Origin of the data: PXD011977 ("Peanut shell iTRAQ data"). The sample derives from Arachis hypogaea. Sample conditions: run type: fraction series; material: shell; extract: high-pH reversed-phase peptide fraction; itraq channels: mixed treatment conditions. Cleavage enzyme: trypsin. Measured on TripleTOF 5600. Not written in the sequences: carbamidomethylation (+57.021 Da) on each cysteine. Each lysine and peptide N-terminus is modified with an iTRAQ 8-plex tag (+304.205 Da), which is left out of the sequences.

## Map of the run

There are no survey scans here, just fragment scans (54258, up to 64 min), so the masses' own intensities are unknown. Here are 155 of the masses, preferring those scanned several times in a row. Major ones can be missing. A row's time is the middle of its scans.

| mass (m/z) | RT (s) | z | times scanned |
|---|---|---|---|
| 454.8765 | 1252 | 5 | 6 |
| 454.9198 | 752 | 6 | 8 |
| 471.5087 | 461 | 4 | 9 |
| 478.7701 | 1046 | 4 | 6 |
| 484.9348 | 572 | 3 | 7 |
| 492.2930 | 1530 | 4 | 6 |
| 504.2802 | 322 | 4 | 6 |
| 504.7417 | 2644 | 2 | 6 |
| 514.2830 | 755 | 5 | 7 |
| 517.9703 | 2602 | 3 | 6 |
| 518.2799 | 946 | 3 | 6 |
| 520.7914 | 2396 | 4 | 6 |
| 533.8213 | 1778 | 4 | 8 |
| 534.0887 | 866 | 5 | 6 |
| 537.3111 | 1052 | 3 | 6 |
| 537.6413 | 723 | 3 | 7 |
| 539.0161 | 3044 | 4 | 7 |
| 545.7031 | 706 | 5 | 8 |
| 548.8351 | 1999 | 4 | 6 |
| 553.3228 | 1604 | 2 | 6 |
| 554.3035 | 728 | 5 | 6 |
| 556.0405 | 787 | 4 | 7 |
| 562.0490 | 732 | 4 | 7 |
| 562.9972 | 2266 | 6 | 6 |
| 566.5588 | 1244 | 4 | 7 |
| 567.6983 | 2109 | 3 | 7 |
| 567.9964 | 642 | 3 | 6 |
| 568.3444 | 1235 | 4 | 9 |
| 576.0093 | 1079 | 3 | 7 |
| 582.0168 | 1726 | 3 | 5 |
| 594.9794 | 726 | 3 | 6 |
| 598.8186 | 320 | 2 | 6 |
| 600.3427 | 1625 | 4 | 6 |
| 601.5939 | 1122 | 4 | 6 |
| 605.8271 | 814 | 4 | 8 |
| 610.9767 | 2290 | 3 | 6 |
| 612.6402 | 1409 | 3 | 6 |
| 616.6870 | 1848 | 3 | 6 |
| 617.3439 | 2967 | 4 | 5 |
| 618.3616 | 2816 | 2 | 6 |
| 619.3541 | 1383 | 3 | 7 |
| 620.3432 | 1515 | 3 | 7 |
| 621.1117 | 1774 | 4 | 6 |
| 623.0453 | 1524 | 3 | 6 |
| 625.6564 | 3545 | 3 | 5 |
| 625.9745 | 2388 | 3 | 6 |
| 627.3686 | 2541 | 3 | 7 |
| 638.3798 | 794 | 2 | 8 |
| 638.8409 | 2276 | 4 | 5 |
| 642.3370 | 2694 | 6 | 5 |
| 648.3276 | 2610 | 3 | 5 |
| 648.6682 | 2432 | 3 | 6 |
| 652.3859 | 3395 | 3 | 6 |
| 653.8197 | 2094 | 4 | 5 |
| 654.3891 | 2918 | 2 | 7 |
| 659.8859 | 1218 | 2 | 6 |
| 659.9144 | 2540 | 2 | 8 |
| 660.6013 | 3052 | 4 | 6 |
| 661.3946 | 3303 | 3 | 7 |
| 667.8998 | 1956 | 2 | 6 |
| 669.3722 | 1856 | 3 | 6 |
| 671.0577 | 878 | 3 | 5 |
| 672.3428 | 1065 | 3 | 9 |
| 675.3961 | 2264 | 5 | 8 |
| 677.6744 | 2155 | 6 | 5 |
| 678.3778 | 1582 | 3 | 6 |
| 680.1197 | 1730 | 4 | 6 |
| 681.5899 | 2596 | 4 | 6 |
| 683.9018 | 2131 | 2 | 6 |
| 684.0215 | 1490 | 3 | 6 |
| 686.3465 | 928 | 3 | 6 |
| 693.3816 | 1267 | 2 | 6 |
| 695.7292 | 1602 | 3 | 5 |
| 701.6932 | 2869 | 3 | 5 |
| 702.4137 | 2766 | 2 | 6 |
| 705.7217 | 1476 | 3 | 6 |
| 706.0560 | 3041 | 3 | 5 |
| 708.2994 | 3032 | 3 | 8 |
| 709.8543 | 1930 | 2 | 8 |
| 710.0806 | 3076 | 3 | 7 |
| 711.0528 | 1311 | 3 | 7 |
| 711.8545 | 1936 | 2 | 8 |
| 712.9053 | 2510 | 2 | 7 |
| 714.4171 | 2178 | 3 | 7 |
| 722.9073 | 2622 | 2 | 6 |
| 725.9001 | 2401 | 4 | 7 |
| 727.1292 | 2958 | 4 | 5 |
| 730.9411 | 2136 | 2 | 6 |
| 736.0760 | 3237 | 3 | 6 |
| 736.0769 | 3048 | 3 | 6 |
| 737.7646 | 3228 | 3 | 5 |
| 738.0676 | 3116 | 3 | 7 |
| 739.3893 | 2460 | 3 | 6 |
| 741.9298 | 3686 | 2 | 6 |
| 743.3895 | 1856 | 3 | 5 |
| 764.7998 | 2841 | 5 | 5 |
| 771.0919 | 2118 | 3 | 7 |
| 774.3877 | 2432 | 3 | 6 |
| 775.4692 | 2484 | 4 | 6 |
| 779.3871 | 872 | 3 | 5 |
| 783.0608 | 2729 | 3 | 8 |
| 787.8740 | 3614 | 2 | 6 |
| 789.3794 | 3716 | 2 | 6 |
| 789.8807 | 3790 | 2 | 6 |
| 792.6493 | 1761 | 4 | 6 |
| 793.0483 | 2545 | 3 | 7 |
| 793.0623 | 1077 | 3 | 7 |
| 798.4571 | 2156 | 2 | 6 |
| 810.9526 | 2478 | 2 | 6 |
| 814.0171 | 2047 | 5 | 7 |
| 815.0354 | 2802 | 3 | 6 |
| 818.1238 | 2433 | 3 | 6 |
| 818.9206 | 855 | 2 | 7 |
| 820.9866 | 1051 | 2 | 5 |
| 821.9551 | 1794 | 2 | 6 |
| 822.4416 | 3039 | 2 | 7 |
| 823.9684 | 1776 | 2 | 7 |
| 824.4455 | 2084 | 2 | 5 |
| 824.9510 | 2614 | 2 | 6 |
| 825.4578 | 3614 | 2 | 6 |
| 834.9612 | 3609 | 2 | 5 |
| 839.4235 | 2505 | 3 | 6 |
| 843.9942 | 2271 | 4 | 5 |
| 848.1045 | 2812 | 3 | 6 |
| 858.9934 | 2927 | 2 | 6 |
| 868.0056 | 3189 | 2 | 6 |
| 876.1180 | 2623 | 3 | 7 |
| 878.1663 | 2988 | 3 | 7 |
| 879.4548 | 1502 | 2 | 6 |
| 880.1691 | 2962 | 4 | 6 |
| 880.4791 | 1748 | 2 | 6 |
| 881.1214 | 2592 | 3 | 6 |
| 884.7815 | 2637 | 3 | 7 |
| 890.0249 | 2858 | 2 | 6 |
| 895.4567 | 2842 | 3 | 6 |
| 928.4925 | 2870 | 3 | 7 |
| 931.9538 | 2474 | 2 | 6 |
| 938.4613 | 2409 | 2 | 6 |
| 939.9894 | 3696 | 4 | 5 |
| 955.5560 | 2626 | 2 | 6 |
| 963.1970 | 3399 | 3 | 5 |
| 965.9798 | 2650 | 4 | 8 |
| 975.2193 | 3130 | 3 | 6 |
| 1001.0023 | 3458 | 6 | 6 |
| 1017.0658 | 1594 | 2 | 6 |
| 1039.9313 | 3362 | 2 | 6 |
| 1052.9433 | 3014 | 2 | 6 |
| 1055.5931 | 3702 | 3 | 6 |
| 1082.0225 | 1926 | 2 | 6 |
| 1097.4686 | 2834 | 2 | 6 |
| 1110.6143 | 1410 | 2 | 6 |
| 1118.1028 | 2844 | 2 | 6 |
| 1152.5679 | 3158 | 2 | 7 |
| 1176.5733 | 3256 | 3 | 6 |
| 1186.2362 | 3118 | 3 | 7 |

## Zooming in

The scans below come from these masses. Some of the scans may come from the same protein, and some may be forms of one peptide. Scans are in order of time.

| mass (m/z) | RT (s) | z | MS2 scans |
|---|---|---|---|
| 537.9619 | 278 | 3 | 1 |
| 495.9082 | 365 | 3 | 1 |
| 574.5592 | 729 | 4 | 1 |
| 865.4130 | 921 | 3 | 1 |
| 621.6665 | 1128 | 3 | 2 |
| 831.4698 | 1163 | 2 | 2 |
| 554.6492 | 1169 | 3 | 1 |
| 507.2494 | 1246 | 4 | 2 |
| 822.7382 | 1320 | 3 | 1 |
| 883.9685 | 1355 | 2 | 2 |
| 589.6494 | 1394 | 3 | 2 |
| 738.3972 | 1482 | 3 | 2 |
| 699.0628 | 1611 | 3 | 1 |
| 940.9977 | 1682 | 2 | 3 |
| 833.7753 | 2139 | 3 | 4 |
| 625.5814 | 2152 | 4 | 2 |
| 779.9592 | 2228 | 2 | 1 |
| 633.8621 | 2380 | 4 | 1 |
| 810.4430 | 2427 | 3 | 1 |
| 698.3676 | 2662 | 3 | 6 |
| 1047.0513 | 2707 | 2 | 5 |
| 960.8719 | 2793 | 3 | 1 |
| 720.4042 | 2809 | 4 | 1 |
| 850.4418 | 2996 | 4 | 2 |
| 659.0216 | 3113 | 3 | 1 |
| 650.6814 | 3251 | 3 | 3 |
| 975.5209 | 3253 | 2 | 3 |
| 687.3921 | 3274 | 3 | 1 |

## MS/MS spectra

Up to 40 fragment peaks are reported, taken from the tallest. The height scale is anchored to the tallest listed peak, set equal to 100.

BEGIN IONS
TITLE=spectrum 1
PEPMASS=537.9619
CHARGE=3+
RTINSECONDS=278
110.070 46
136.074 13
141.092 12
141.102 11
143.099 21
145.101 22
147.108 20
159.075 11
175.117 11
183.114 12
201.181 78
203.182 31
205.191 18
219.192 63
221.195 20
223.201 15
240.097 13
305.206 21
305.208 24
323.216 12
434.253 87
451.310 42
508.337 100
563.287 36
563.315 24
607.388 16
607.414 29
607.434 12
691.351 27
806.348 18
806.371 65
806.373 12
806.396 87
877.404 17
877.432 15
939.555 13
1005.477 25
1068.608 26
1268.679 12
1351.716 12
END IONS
Assigned peaks:
451.31: y1
508.34: y2
607.41: y3
434.25: b1
563.29: b2
691.35: b3
806.37: b4
877.43: b5
1005.48: b6
Peptide candidates:
#1 EEQDAQVGK 0.99
From: EGF-like domain-containing protein (Ahy_A09g042227, A0A445BF67)

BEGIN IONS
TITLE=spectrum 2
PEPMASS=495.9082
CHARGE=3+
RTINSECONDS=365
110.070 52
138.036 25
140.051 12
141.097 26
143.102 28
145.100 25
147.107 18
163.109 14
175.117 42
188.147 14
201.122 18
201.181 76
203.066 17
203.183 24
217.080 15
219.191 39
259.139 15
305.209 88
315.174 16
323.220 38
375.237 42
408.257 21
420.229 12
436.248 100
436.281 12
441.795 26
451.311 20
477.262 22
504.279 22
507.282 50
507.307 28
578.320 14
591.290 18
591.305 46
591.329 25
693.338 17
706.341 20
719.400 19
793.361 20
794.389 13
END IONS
Assigned peaks:
175.12: y1
375.24: y3
504.28: y4
591.31: y5
706.34: y6
793.36: y7
436.25: b1
507.28: b2
578.32: b3
693.34: b4
259.14: y2-NH3
408.26: a1
305.21: cleaved tag
Peptide candidates:
#1 MAADSDSEVTR 0.99
From: Quinolinate synthase, chloroplastic (Ahy_A01g002278, A0A445EQT2)

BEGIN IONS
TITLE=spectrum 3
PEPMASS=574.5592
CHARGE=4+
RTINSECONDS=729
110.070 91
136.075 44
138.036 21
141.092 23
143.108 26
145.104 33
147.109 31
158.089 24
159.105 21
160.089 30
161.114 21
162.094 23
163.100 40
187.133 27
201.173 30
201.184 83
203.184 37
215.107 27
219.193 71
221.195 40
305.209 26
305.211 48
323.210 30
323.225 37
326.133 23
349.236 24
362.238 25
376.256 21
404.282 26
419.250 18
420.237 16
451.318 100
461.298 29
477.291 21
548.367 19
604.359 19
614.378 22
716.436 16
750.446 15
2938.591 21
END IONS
Assigned peaks: none made
Peptide candidates: not identified

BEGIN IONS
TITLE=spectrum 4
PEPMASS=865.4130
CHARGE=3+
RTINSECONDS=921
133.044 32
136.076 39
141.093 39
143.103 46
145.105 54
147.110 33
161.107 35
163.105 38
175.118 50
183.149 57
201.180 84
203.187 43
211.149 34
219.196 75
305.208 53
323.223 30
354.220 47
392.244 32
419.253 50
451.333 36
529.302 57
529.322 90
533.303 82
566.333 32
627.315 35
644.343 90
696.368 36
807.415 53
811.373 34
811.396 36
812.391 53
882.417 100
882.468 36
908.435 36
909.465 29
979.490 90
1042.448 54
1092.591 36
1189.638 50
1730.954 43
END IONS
Assigned peaks:
175.12: y1
529.30: y5
644.34: y6
807.42: y7
908.44: y8
979.49: y9
1092.59: y10
1189.64: y11
419.25: b1
533.30: b2
696.37: b3
811.40: b4
882.42: b5
1042.45: b6
354.22: y3-NH3
627.32: y6-NH3
133.04: imm(C(cam))
136.08: imm(Y)
Peptide candidates:
#1 NNYDACSTSSPIATYN[+0.9840]ASPVR isolated at M+1 0.70
From: Phytocyanin domain-containing protein (Ahy_A01g001230, A0A445EMQ0), if the peptide is right

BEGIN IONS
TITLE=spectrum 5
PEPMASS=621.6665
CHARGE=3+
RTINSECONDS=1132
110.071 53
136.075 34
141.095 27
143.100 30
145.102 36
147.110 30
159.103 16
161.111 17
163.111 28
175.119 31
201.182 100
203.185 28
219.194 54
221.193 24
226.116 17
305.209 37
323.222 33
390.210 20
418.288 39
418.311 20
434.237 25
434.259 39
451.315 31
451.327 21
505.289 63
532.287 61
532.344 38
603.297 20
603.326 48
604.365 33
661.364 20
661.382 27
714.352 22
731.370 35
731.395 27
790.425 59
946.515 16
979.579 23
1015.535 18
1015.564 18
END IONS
Assigned peaks:
175.12: y1
390.21: y3
532.29: y5
603.33: y6
532.34: b2
661.38: b3
790.43: b4
946.52: b6
714.35: y7-NH3
1015.54: b7-H2O
Peptide candidates:
#1 LNEEVGSVQAAASQR 0.99
From: WIT1/2 N-terminal helical bundle domain-containing protein (Ahy_B03g067677, A0A445A7H2)

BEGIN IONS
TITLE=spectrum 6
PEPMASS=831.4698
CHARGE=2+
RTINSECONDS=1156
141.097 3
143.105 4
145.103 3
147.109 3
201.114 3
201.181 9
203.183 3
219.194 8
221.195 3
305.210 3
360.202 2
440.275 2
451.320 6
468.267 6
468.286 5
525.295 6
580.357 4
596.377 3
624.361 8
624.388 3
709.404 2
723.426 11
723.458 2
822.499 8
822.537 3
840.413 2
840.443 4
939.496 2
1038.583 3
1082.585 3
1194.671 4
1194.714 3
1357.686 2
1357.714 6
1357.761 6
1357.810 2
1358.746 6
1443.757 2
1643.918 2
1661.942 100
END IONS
Assigned peaks:
451.32: y1
580.36: y2
709.40: y3
840.44: y4
939.50: y5
1038.58: y6
1194.67: y8
468.27: b1
525.30: b2
624.36: b3
723.43: b4
822.50: b5
1082.59: b7
440.28: a1
596.38: a3
1661.94: precursor
305.21: cleaved tag
Peptide candidates:
#1 YGVVVMEEK 0.99
From: mannose-1-phosphate guanylyltransferase (Ahy_A07g032032, A0A444YCY5)

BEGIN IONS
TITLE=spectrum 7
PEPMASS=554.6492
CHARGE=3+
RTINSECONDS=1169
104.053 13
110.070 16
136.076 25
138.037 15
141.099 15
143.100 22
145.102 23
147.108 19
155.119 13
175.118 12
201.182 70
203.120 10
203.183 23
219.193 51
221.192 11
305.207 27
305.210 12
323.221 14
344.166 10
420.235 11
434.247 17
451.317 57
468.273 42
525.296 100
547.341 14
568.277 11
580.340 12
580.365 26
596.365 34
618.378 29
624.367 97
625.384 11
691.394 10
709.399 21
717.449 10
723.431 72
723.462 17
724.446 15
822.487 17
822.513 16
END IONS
The same neutral mass as scan 6, in a different charge state and at about the same time. Shared peaks include scan 6's b1, b2, b3, b4, b5, y1, y2 and y3.
Assigned peaks:
451.32: y1
580.37: y2
709.40: y3
468.27: b1
525.30: b2
624.37: b3
723.43: b4
822.51: b5
691.39: y3-H2O
596.37: a3
104.05: imm(M)
136.08: imm(Y)
305.21: cleaved tag
Peptide candidates:
#1 YGVVVMEEK 0.99
From: mannose-1-phosphate guanylyltransferase (Ahy_A07g032032, A0A444YCY5)

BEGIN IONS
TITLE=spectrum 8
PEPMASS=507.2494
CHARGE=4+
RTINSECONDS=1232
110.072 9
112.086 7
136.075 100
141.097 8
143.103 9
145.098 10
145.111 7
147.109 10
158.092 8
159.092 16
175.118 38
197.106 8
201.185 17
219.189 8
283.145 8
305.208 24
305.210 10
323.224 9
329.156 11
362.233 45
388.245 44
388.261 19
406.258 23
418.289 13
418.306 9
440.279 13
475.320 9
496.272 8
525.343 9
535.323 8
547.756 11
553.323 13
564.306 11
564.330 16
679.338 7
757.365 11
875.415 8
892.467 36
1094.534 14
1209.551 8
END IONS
Assigned peaks: none made
Peptide candidates: unassigned

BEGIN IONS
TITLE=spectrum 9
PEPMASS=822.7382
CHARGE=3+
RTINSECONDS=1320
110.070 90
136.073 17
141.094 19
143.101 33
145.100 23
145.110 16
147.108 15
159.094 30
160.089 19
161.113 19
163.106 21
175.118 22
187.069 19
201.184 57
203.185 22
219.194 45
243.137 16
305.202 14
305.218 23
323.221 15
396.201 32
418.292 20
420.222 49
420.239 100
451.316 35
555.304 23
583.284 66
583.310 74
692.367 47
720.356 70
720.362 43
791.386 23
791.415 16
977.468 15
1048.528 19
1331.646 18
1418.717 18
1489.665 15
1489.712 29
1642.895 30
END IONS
Assigned peaks:
1331.65: y13
1489.71: y15
420.24: b1
583.31: b2
720.36: b3
791.39: b4
396.20: b4^2
977.47: b5
1048.53: b6
243.14: y2-H2O
555.30: a2
692.37: a3
187.07: GE internal
110.07: imm(H)
136.07: imm(Y)
159.09: imm(W)
Peptide candidates:
#1 DYHAWASGDTSREPLGTGEI 0.90
From: Uncharacterized protein (Ahy_A07g035031, A0A445CDA4)

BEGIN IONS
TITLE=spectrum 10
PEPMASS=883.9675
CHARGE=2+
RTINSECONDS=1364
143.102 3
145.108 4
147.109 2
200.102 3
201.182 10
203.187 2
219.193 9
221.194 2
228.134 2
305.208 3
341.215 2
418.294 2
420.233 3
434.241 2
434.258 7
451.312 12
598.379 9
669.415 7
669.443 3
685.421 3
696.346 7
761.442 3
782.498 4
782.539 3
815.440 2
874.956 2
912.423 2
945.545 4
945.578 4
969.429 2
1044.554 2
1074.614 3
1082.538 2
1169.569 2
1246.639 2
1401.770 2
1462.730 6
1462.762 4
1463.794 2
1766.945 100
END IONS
Assigned peaks:
451.31: y1
598.38: y2
685.42: y3
434.26: b1
696.35: b3
912.42: b5
969.43: b6
1082.54: b7
1169.57: b8
874.96: precursor-H2O^2
1766.95: precursor
Peptide candidates:
#1 EFDESGISFK 0.99
From: EGF-like domain-containing protein (Ahy_A09g042227, A0A445BF67)

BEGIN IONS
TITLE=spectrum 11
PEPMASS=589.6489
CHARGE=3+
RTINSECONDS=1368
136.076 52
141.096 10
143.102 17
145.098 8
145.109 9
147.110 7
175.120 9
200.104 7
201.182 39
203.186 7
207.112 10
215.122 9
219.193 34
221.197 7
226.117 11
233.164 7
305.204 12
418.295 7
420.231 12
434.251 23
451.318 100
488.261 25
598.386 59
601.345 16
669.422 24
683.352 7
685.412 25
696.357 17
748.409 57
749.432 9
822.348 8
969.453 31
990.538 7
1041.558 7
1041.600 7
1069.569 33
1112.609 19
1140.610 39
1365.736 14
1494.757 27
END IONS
The same neutral mass as scan 10, at another charge and at about the same time. Shared peaks include that scan's b1, b3, y1, y2 and y3.
Assigned peaks:
451.32: y1
598.39: y2
685.41: y3
434.25: b1
696.36: b3
969.45: b6
Peptide candidates:
#1 EFDESGISFK 0.99
From: EGF-like domain-containing protein (Ahy_A09g042227, A0A445BF67)

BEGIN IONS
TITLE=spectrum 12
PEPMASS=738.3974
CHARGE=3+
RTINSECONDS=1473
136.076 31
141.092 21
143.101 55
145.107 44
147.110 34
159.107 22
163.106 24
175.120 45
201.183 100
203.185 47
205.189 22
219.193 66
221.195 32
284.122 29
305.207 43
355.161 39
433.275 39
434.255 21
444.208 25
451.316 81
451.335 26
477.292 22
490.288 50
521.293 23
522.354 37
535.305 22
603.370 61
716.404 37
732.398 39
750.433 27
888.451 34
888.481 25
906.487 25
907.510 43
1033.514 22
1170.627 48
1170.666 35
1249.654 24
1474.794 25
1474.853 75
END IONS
Assigned peaks:
451.32: y1
522.35: y2
750.43: y4
433.28: b1
490.29: b2
603.37: b3
906.49: b6
888.48: b6-H2O
732.40: precursor-H2O^3
444.21: DLTN internal
Peptide candidates:
#1 QGLESSVEDLTNNAK 0.99
From: WIT1/2 N-terminal helical bundle domain-containing protein (Ahy_B03g067677, A0A445A7H2)

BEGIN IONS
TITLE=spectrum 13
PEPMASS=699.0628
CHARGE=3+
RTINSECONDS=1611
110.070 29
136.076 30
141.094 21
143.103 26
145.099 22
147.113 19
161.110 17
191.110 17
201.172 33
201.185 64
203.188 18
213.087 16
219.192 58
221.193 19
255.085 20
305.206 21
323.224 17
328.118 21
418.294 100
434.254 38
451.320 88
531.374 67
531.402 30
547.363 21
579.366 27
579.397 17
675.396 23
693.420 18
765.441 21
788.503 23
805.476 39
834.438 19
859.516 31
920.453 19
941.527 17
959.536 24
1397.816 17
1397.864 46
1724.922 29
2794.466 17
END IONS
Assigned peaks:
451.32: y1
765.44: y4
434.25: b1
675.40: b3
859.52: b5
Peptide candidates:
#1 ELQLAQETIAN[+0.9840]QK 0.35
#2 ELQLAQ[+0.9840]ETIANQK 0.05
From: WIT1/2 N-terminal helical bundle domain-containing protein (Ahy_B03g067677, A0A445A7H2), if the peptide is right

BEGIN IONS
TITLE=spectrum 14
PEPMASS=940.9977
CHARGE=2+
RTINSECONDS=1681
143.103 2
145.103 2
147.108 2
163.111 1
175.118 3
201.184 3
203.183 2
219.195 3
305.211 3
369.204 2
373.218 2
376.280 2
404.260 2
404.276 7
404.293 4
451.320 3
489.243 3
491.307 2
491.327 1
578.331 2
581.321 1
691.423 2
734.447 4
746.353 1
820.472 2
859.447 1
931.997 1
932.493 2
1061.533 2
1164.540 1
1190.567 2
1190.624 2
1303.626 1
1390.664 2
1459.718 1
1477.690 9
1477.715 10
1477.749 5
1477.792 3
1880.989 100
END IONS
Assigned peaks:
175.12: y1
489.24: y4
746.35: y6
1061.53: y9
1190.57: y10
1303.63: y11
1390.66: y12
1477.72: y13
404.28: b1
491.31: b2
691.42: b4
820.47: b5
1459.72: y13-H2O
376.28: a1
932.00: precursor-H2O^2
932.49: precursor-NH3^2
1880.99: precursor
305.21: cleaved tag
Peptide candidates:
#1 VSSLETTLQEANER 0.99
From: WIT1/2 N-terminal helical bundle domain-containing protein (Ahy_B03g067677, A0A445A7H2)

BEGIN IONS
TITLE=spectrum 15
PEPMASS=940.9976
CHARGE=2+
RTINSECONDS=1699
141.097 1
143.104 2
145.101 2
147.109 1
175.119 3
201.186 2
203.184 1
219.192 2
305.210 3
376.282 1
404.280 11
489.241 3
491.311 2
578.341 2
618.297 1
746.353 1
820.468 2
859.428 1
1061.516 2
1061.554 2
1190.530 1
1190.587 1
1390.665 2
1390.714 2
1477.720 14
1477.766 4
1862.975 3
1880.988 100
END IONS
Same precursor as scan 14 and at about the same time. The peaks in common include scan 14's b5, y1, y4, y6, y9, y10, y12 and y13.
Assigned peaks:
175.12: y1
489.24: y4
746.35: y6
859.43: y7
1061.52: y9
1190.59: y10
1390.67: y12
1477.72: y13
404.28: b1
491.31: b2
578.34: b3
820.47: b5
376.28: a1
1880.99: precursor
305.21: cleaved tag
Peptide candidates:
#1 VSSLETTLQEANER 0.99
From: WIT1/2 N-terminal helical bundle domain-containing protein (Ahy_B03g067677, A0A445A7H2)

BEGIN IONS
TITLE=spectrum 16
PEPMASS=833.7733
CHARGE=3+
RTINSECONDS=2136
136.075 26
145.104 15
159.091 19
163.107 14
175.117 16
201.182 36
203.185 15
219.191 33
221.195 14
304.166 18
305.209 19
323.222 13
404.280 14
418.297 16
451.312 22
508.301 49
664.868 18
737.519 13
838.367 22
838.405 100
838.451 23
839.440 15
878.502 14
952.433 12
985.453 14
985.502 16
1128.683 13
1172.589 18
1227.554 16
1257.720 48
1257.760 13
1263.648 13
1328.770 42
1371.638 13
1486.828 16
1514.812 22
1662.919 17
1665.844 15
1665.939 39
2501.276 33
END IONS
Assigned peaks:
175.12: y1
838.41: y7
1371.64: y11
737.52: b1
508.30: b3^2
1128.68: b4
1257.72: b5
1328.77: b6
136.08: imm(Y)
159.09: imm(W)
Peptide candidates:
#1 KYDLEAWFPSSQTYR 0.99
From: serine--tRNA ligase (Ahy_A06g027408, A0A445CNK2)

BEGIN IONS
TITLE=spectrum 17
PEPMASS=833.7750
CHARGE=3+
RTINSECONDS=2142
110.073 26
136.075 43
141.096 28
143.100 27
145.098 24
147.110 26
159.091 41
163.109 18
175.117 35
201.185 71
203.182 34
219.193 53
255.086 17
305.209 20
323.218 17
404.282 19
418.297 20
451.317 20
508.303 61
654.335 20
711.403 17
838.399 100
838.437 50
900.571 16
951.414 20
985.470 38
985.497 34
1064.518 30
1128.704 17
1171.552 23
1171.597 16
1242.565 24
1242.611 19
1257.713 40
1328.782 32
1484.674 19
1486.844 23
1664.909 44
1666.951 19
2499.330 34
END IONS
Same precursor as scan 16 and at about the same time. Shared peaks include that scan's b3^2, b4, b5, b6, y1 and y7.
Assigned peaks:
175.12: y1
838.40: y7
985.47: y8
1171.55: y9
1242.61: y10
900.57: b2
508.30: b3^2
1128.70: b4
1257.71: b5
1328.78: b6
136.08: imm(Y)
159.09: imm(W)
305.21: cleaved tag
Peptide candidates:
#1 KYDLEAWFPSSQTYR 0.99
From: serine--tRNA ligase (Ahy_A06g027408, A0A445CNK2)

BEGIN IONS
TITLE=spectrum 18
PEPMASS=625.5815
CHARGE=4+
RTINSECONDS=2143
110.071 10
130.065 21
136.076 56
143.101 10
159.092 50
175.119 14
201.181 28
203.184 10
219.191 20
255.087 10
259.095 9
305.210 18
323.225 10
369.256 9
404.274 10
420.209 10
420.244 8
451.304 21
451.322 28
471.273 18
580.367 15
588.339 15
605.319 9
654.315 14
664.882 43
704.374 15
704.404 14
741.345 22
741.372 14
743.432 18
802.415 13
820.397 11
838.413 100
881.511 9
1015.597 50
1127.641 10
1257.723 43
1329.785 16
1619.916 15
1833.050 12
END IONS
The same neutral mass as scan 16, at another charge and at about the same time. The peaks in common include that scan's b5, y1 and y7.
Assigned peaks:
175.12: y1
654.32: y5
741.35: y6
838.41: y7
369.26: b1^2
1015.60: b3
1257.72: b5
664.88: b6^2
820.40: y7-H2O
136.08: imm(Y)
159.09: imm(W)
305.21: cleaved tag
Peptide candidates:
#1 KYDLEAWFPSSQTYR 0.99
From: serine--tRNA ligase (Ahy_A06g027408, A0A445CNK2)

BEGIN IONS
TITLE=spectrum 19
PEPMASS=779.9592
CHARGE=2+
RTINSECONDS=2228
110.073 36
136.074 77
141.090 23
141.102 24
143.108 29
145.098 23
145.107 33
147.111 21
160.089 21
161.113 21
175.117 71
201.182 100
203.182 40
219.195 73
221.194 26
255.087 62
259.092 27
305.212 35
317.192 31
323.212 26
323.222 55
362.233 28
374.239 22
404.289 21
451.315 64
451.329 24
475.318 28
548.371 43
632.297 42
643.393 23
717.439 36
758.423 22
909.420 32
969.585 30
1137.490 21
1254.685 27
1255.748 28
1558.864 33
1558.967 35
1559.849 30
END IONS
Assigned peaks:
175.12: y1
969.59: y9
475.32: b2
305.21: cleaved tag
Peptide candidates:
#1 VAN[+0.9840]AVNLIGQVR 0.40
#2 LGDFGLARLHR 0.15
From: Protein OSB2 (Ahy_A05g023370, A0A445D373), if the peptide is right

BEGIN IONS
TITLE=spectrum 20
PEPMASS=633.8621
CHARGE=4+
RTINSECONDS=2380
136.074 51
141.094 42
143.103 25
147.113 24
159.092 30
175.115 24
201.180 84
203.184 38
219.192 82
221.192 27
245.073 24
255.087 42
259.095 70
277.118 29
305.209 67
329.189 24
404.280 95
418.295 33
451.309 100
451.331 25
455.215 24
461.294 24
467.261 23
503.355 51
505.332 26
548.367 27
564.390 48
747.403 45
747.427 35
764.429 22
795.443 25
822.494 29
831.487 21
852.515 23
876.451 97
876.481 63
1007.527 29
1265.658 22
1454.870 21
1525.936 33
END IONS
Assigned peaks:
822.49: y4
1525.94: y8
404.28: b1
503.36: b2
747.43: b4
876.45: b5
Peptide candidates:
#1 VVEDEMASLKEELK 0.90
From: WIT1/2 N-terminal helical bundle domain-containing protein (Ahy_B03g067677, A0A445A7H2)

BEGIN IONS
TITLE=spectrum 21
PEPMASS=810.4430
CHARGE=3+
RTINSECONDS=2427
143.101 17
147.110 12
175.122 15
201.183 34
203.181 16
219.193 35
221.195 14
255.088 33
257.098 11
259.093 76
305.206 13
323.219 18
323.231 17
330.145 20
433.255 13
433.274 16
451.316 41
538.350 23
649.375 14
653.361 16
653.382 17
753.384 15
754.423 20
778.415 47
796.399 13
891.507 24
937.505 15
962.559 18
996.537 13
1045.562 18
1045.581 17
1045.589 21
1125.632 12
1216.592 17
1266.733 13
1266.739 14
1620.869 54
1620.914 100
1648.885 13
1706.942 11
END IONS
Assigned peaks:
451.32: y1
538.35: y2
653.38: y3
754.42: y4
996.54: y6
649.38: b4
778.42: b5
891.51: b6
962.56: b7
1045.58: b8-H2O
Peptide candidates:
#1 TTAAELATIQEELTN[+0.9840]SK 0.99
From: WIT1/2 N-terminal helical bundle domain-containing protein (Ahy_B03g067677, A0A445A7H2)

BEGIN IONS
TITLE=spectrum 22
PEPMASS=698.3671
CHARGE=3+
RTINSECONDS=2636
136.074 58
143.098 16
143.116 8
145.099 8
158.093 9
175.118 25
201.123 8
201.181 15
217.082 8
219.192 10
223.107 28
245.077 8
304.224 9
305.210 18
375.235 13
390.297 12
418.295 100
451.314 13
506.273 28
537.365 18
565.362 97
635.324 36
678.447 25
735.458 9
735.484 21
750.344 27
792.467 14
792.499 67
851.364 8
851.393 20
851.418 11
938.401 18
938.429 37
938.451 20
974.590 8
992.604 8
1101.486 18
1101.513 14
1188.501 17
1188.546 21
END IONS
Assigned peaks:
175.12: y1
375.24: y3
506.27: y4
635.32: y5
750.34: y6
851.39: y7
938.43: y8
1101.49: y9
1188.50: y10
418.30: b1
565.36: b2
678.45: b3
735.46: b4
792.50: b5
992.60: b7
158.09: y1-NH3
974.59: b7-H2O
390.30: a1
537.37: a2
201.12: IS internal
217.08: TD internal
245.08: DE internal
136.07: imm(Y)
305.21: cleaved tag
Peptide candidates:
#1 LFIGGISYSTDEMSLR 0.99
From: RRM domain-containing protein (Ahy_A04g017532, A0A445DBC1)

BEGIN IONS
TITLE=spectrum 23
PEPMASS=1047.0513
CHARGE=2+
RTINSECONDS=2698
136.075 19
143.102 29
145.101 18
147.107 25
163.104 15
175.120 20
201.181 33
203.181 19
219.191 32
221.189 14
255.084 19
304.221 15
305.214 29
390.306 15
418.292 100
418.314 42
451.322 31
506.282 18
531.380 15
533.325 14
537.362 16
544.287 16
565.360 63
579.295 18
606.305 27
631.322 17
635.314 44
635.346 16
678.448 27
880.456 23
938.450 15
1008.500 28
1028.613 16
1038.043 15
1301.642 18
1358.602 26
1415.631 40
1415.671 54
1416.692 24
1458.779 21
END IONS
The same neutral mass as scan 22, in a different charge state. Shared peaks include that scan's b1, b2, b3, y1, y4 and y5.
Assigned peaks:
175.12: y1
506.28: y4
635.31: y5
1358.60: y12
1415.63: y13
418.29: b1
565.36: b2
678.45: b3
1458.78: b11
390.31: a1
537.36: a2
1038.04: precursor-H2O^2
136.08: imm(Y)
Peptide candidates:
#1 LFIGGISYSTDEMSLR 0.90
From: RRM domain-containing protein (Ahy_A04g017532, A0A445DBC1)

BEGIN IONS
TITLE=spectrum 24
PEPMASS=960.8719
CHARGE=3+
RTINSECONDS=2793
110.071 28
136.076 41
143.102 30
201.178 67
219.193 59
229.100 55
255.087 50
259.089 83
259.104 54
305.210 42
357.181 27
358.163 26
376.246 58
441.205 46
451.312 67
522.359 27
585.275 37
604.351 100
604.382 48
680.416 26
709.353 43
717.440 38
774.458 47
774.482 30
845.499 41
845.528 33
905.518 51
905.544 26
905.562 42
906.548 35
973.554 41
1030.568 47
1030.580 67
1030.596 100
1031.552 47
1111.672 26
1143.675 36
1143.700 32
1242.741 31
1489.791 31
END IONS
Assigned peaks:
451.31: y1
522.36: y2
680.42: y4
905.54: y6
1489.79: y11
376.25: b1
604.35: b3
717.44: b4
774.46: b5
845.50: b6
973.55: b7
1030.58: b8
1143.68: b9
1242.74: b10
305.21: cleaved tag
906.55: y6 iso1
Peptide candidates:
#1 AIDLGAQGIVFPMIQDPQSAAK isolated at M+2 0.99
From: HpcH/HpaI aldolase/citrate lyase domain-containing protein (Ahy_B06g085662, A0A444YV87)

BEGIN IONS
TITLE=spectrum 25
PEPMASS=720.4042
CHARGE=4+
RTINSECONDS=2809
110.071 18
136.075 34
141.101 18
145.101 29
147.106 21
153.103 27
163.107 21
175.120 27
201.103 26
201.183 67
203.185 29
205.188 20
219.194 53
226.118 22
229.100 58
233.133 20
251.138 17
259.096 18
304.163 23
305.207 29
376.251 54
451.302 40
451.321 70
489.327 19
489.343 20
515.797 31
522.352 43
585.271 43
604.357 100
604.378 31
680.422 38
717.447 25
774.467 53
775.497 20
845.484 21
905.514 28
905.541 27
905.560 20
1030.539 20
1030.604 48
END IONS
Assigned peaks:
451.32: y1
522.35: y2
680.42: y4
905.54: y6
376.25: b1
489.33: b2
604.36: b3
717.45: b4
774.47: b5
1030.60: b8
585.27: PMIQD internal
Peptide candidates:
#1 AIDLGAQGIVFPMIQDPQSAAK 0.90
From: HpcH/HpaI aldolase/citrate lyase domain-containing protein (Ahy_B06g085662, A0A444YV87)

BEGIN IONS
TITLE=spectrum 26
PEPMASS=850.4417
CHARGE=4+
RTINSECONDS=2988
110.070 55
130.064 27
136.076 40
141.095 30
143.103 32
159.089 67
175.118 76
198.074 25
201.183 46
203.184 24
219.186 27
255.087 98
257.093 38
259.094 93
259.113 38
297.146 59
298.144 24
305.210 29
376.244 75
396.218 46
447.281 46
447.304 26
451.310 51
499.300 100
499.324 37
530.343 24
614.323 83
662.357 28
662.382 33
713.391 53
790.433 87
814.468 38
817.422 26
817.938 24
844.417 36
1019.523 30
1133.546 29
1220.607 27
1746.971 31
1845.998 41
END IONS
Assigned peaks:
175.12: y1
499.30: y5
614.32: y6
713.39: y7
1133.55: y11
1220.61: y12
376.24: b1
447.28: b2
662.38: b4
790.43: b5
817.42: b13^2
1746.97: b14
1846.00: b15
110.07: imm(H)
159.09: imm(W)
305.21: cleaved tag
Peptide candidates:
#1 AASQQPPEAVVHNIVFWSN[+0.9840]GFTVN[+0.9840]GGPLR 0.45
From: Uncharacterized protein (Ahy_A04g021170, A0A445DJL5), if the peptide is right

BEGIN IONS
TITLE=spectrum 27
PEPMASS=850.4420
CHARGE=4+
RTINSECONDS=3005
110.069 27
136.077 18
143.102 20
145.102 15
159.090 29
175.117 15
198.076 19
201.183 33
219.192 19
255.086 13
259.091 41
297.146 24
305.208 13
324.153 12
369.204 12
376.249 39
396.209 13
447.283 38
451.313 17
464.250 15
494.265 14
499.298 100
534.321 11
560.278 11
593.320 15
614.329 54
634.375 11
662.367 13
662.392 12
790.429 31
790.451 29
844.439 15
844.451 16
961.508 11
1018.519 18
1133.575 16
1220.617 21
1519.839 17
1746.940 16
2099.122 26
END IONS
Assigned peaks:
175.12: y1
499.30: y5
614.33: y6
961.51: y9
1018.52: y10
1133.58: y11
376.25: b1
447.28: b2
534.32: b3
662.37: b4
790.43: b5
1519.84: b12
1746.94: b14
324.15: PPE internal
110.07: imm(H)
159.09: imm(W)
Peptide candidates:
#1 AASQQPPEAVVHNIVFWSN[+0.9840]GFTVN[+0.9840]GGPLR 0.80
#2 AASQQPPEAVVHNIVFWSNGFTVN[+0.9840]GGPLR isolated at M+1 0.05
From: Uncharacterized protein (Ahy_A04g021170, A0A445DJL5)

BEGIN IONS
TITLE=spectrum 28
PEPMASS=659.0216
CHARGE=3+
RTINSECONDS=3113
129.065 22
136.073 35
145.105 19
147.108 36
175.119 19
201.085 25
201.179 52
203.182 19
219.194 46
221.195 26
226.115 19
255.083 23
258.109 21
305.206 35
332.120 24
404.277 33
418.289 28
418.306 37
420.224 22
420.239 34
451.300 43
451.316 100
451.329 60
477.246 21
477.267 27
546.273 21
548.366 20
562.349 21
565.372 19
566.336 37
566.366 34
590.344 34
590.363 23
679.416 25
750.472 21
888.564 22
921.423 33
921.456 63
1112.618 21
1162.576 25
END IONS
Assigned peaks: none made
Peptide candidates: unidentified

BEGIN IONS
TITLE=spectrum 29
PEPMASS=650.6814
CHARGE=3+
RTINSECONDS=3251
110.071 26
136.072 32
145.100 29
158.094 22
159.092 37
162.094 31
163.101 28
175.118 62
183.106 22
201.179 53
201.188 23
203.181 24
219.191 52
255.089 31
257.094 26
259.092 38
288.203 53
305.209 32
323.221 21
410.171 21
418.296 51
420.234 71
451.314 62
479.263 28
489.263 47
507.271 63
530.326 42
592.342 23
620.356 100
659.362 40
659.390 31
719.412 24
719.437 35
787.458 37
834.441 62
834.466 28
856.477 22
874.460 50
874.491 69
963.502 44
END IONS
Assigned peaks:
175.12: y1
288.20: y2
530.33: y4
659.36: y5
874.46: y7
420.23: b1
507.27: b2
620.36: b3
719.41: b4
834.44: b5
963.50: b6
158.09: y1-NH3
489.26: b2-H2O
Peptide candidates:
#1 DSLVDELSQELELR 0.99
From: WIT1/2 N-terminal helical bundle domain-containing protein (Ahy_B03g067677, A0A445A7H2)

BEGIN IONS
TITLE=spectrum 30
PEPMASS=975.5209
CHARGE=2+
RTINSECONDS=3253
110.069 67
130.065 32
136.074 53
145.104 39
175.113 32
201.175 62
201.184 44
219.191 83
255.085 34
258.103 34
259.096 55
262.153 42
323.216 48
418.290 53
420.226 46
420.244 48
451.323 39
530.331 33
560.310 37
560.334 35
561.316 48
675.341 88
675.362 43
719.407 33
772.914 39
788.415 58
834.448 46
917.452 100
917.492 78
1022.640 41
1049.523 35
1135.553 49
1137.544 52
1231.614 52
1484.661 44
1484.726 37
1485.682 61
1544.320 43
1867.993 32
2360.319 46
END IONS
The same neutral mass as scan 29, at another charge and at about the same time. Recurring here: scan 29's b1, b5 and y4.
Assigned peaks:
530.33: y4
1231.61: y10
420.24: b1
834.45: b5
Peptide candidates:
#1 DSLVDELSQELELR 0.90
From: WIT1/2 N-terminal helical bundle domain-containing protein (Ahy_B03g067677, A0A445A7H2)

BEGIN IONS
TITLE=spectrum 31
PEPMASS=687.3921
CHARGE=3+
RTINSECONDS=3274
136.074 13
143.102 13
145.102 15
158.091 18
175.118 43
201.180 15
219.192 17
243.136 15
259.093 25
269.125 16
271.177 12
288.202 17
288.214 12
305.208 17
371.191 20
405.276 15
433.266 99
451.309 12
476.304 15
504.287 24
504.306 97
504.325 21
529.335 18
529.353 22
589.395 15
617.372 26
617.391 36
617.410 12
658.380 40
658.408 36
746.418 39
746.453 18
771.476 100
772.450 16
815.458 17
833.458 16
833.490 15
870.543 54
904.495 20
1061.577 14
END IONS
Assigned peaks:
175.12: y1
288.20: y2
529.35: y4
658.38: y5
771.48: y6
870.54: y7
433.27: b1
504.31: b2
617.39: b3
833.46: b5
904.50: b6
158.09: y1-NH3
271.18: y2-NH3
815.46: b5-H2O
405.28: a1
589.40: a3
371.19: LEQ internal
Peptide candidates:
#1 QAIESAGTQVLEQILR 0.99
From: Uncharacterized protein (Ahy_A07g035031, A0A445CDA4)

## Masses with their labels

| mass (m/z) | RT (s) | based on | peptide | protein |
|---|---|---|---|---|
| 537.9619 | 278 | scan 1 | EEQDAQVGK | EGF-like domain-containing protein (A0A445BF67) |
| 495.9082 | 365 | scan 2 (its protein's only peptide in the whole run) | MAADSDSEVTR | Quinolinate synthase, chloroplastic (A0A445EQT2) (rests on one peptide) |
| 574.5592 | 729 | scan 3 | not assigned | - |
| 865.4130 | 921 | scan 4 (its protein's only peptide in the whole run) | NNYDACSTSSPIATYN[+0.9840]ASPVR isolated at M+1 (uncertain) | Phytocyanin domain-containing protein (A0A445EMQ0), if the peptide is right (rests on one peptide) |
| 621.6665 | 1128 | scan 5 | LNEEVGSVQAAASQR | WIT1/2 N-terminal helical bundle domain-containing protein (A0A445A7H2) |
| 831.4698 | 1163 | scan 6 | YGVVVMEEK | mannose-1-phosphate guanylyltransferase (A0A444YCY5) |
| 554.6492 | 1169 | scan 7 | YGVVVMEEK | mannose-1-phosphate guanylyltransferase (A0A444YCY5) |
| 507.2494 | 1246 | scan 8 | not assigned | - |
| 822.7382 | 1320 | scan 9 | DYHAWASGDTSREPLGTGEI | Uncharacterized protein (A0A445CDA4) |
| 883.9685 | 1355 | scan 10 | EFDESGISFK | EGF-like domain-containing protein (A0A445BF67) |
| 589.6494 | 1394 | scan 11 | EFDESGISFK | EGF-like domain-containing protein (A0A445BF67) |
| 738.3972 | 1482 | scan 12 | QGLESSVEDLTNNAK | WIT1/2 N-terminal helical bundle domain-containing protein (A0A445A7H2) |
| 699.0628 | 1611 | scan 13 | ELQLAQETIAN[+0.9840]QK (only a guess) | WIT1/2 N-terminal helical bundle domain-containing protein (A0A445A7H2), if the peptide is right |
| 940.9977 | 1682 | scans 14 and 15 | VSSLETTLQEANER | WIT1/2 N-terminal helical bundle domain-containing protein (A0A445A7H2) |
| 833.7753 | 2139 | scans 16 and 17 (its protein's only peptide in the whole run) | KYDLEAWFPSSQTYR | serine--tRNA ligase (A0A445CNK2) (rests on one peptide) |
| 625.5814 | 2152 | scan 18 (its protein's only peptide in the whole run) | KYDLEAWFPSSQTYR | serine--tRNA ligase (A0A445CNK2) (rests on one peptide) |
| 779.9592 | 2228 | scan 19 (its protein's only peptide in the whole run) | VAN[+0.9840]AVNLIGQVR (only a guess) | Protein OSB2 (A0A445D373), if the peptide is right (rests on one peptide) |
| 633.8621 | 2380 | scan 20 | VVEDEMASLKEELK | WIT1/2 N-terminal helical bundle domain-containing protein (A0A445A7H2) |
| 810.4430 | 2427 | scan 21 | TTAAELATIQEELTN[+0.9840]SK | WIT1/2 N-terminal helical bundle domain-containing protein (A0A445A7H2) |
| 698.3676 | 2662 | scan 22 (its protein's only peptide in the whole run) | LFIGGISYSTDEMSLR | RRM domain-containing protein (A0A445DBC1) (rests on one peptide) |
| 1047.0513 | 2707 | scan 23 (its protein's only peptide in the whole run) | LFIGGISYSTDEMSLR | RRM domain-containing protein (A0A445DBC1) (rests on one peptide) |
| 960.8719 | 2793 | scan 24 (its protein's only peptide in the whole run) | AIDLGAQGIVFPMIQDPQSAAK isolated at M+2 | HpcH/HpaI aldolase/citrate lyase domain-containing protein (A0A444YV87) (rests on one peptide) |
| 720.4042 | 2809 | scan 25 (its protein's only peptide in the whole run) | AIDLGAQGIVFPMIQDPQSAAK | HpcH/HpaI aldolase/citrate lyase domain-containing protein (A0A444YV87) (rests on one peptide) |
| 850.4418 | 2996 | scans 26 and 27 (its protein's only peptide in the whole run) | AASQQPPEAVVHNIVFWSN[+0.9840]GFTVN[+0.9840]GGPLR (uncertain) | Uncharacterized protein (A0A445DJL5) (rests on one peptide) |
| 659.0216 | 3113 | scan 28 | not assigned | - |
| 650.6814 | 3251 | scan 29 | DSLVDELSQELELR | WIT1/2 N-terminal helical bundle domain-containing protein (A0A445A7H2) |
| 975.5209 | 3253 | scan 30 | DSLVDELSQELELR | WIT1/2 N-terminal helical bundle domain-containing protein (A0A445A7H2) |
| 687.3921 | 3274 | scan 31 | QAIESAGTQVLEQILR | Uncharacterized protein (A0A445CDA4) |

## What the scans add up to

- Scans 1, 10 and 11: 2 peptides of EGF-like domain-containing protein (Ahy_A09g042227, A0A445BF67). These scans cover residues 79-88 and 359-367 of its 652 residues.
- Scans 5, 12, 14, 15, 20, 21, 29 and 30: 6 peptides of WIT1/2 N-terminal helical bundle domain-containing protein (Ahy_B03g067677, A0A445A7H2). These scans cover residues 241-254, 272-288, 302-315, 390-404, 676-689 and 1167-1181 of its 1357 residues. Scan 13 may belong here too.
- Scans 9 and 31: 2 peptides of Uncharacterized protein (Ahy_A07g035031, A0A445CDA4). These scans cover residues 185-200 and 213-232 of its 232 residues.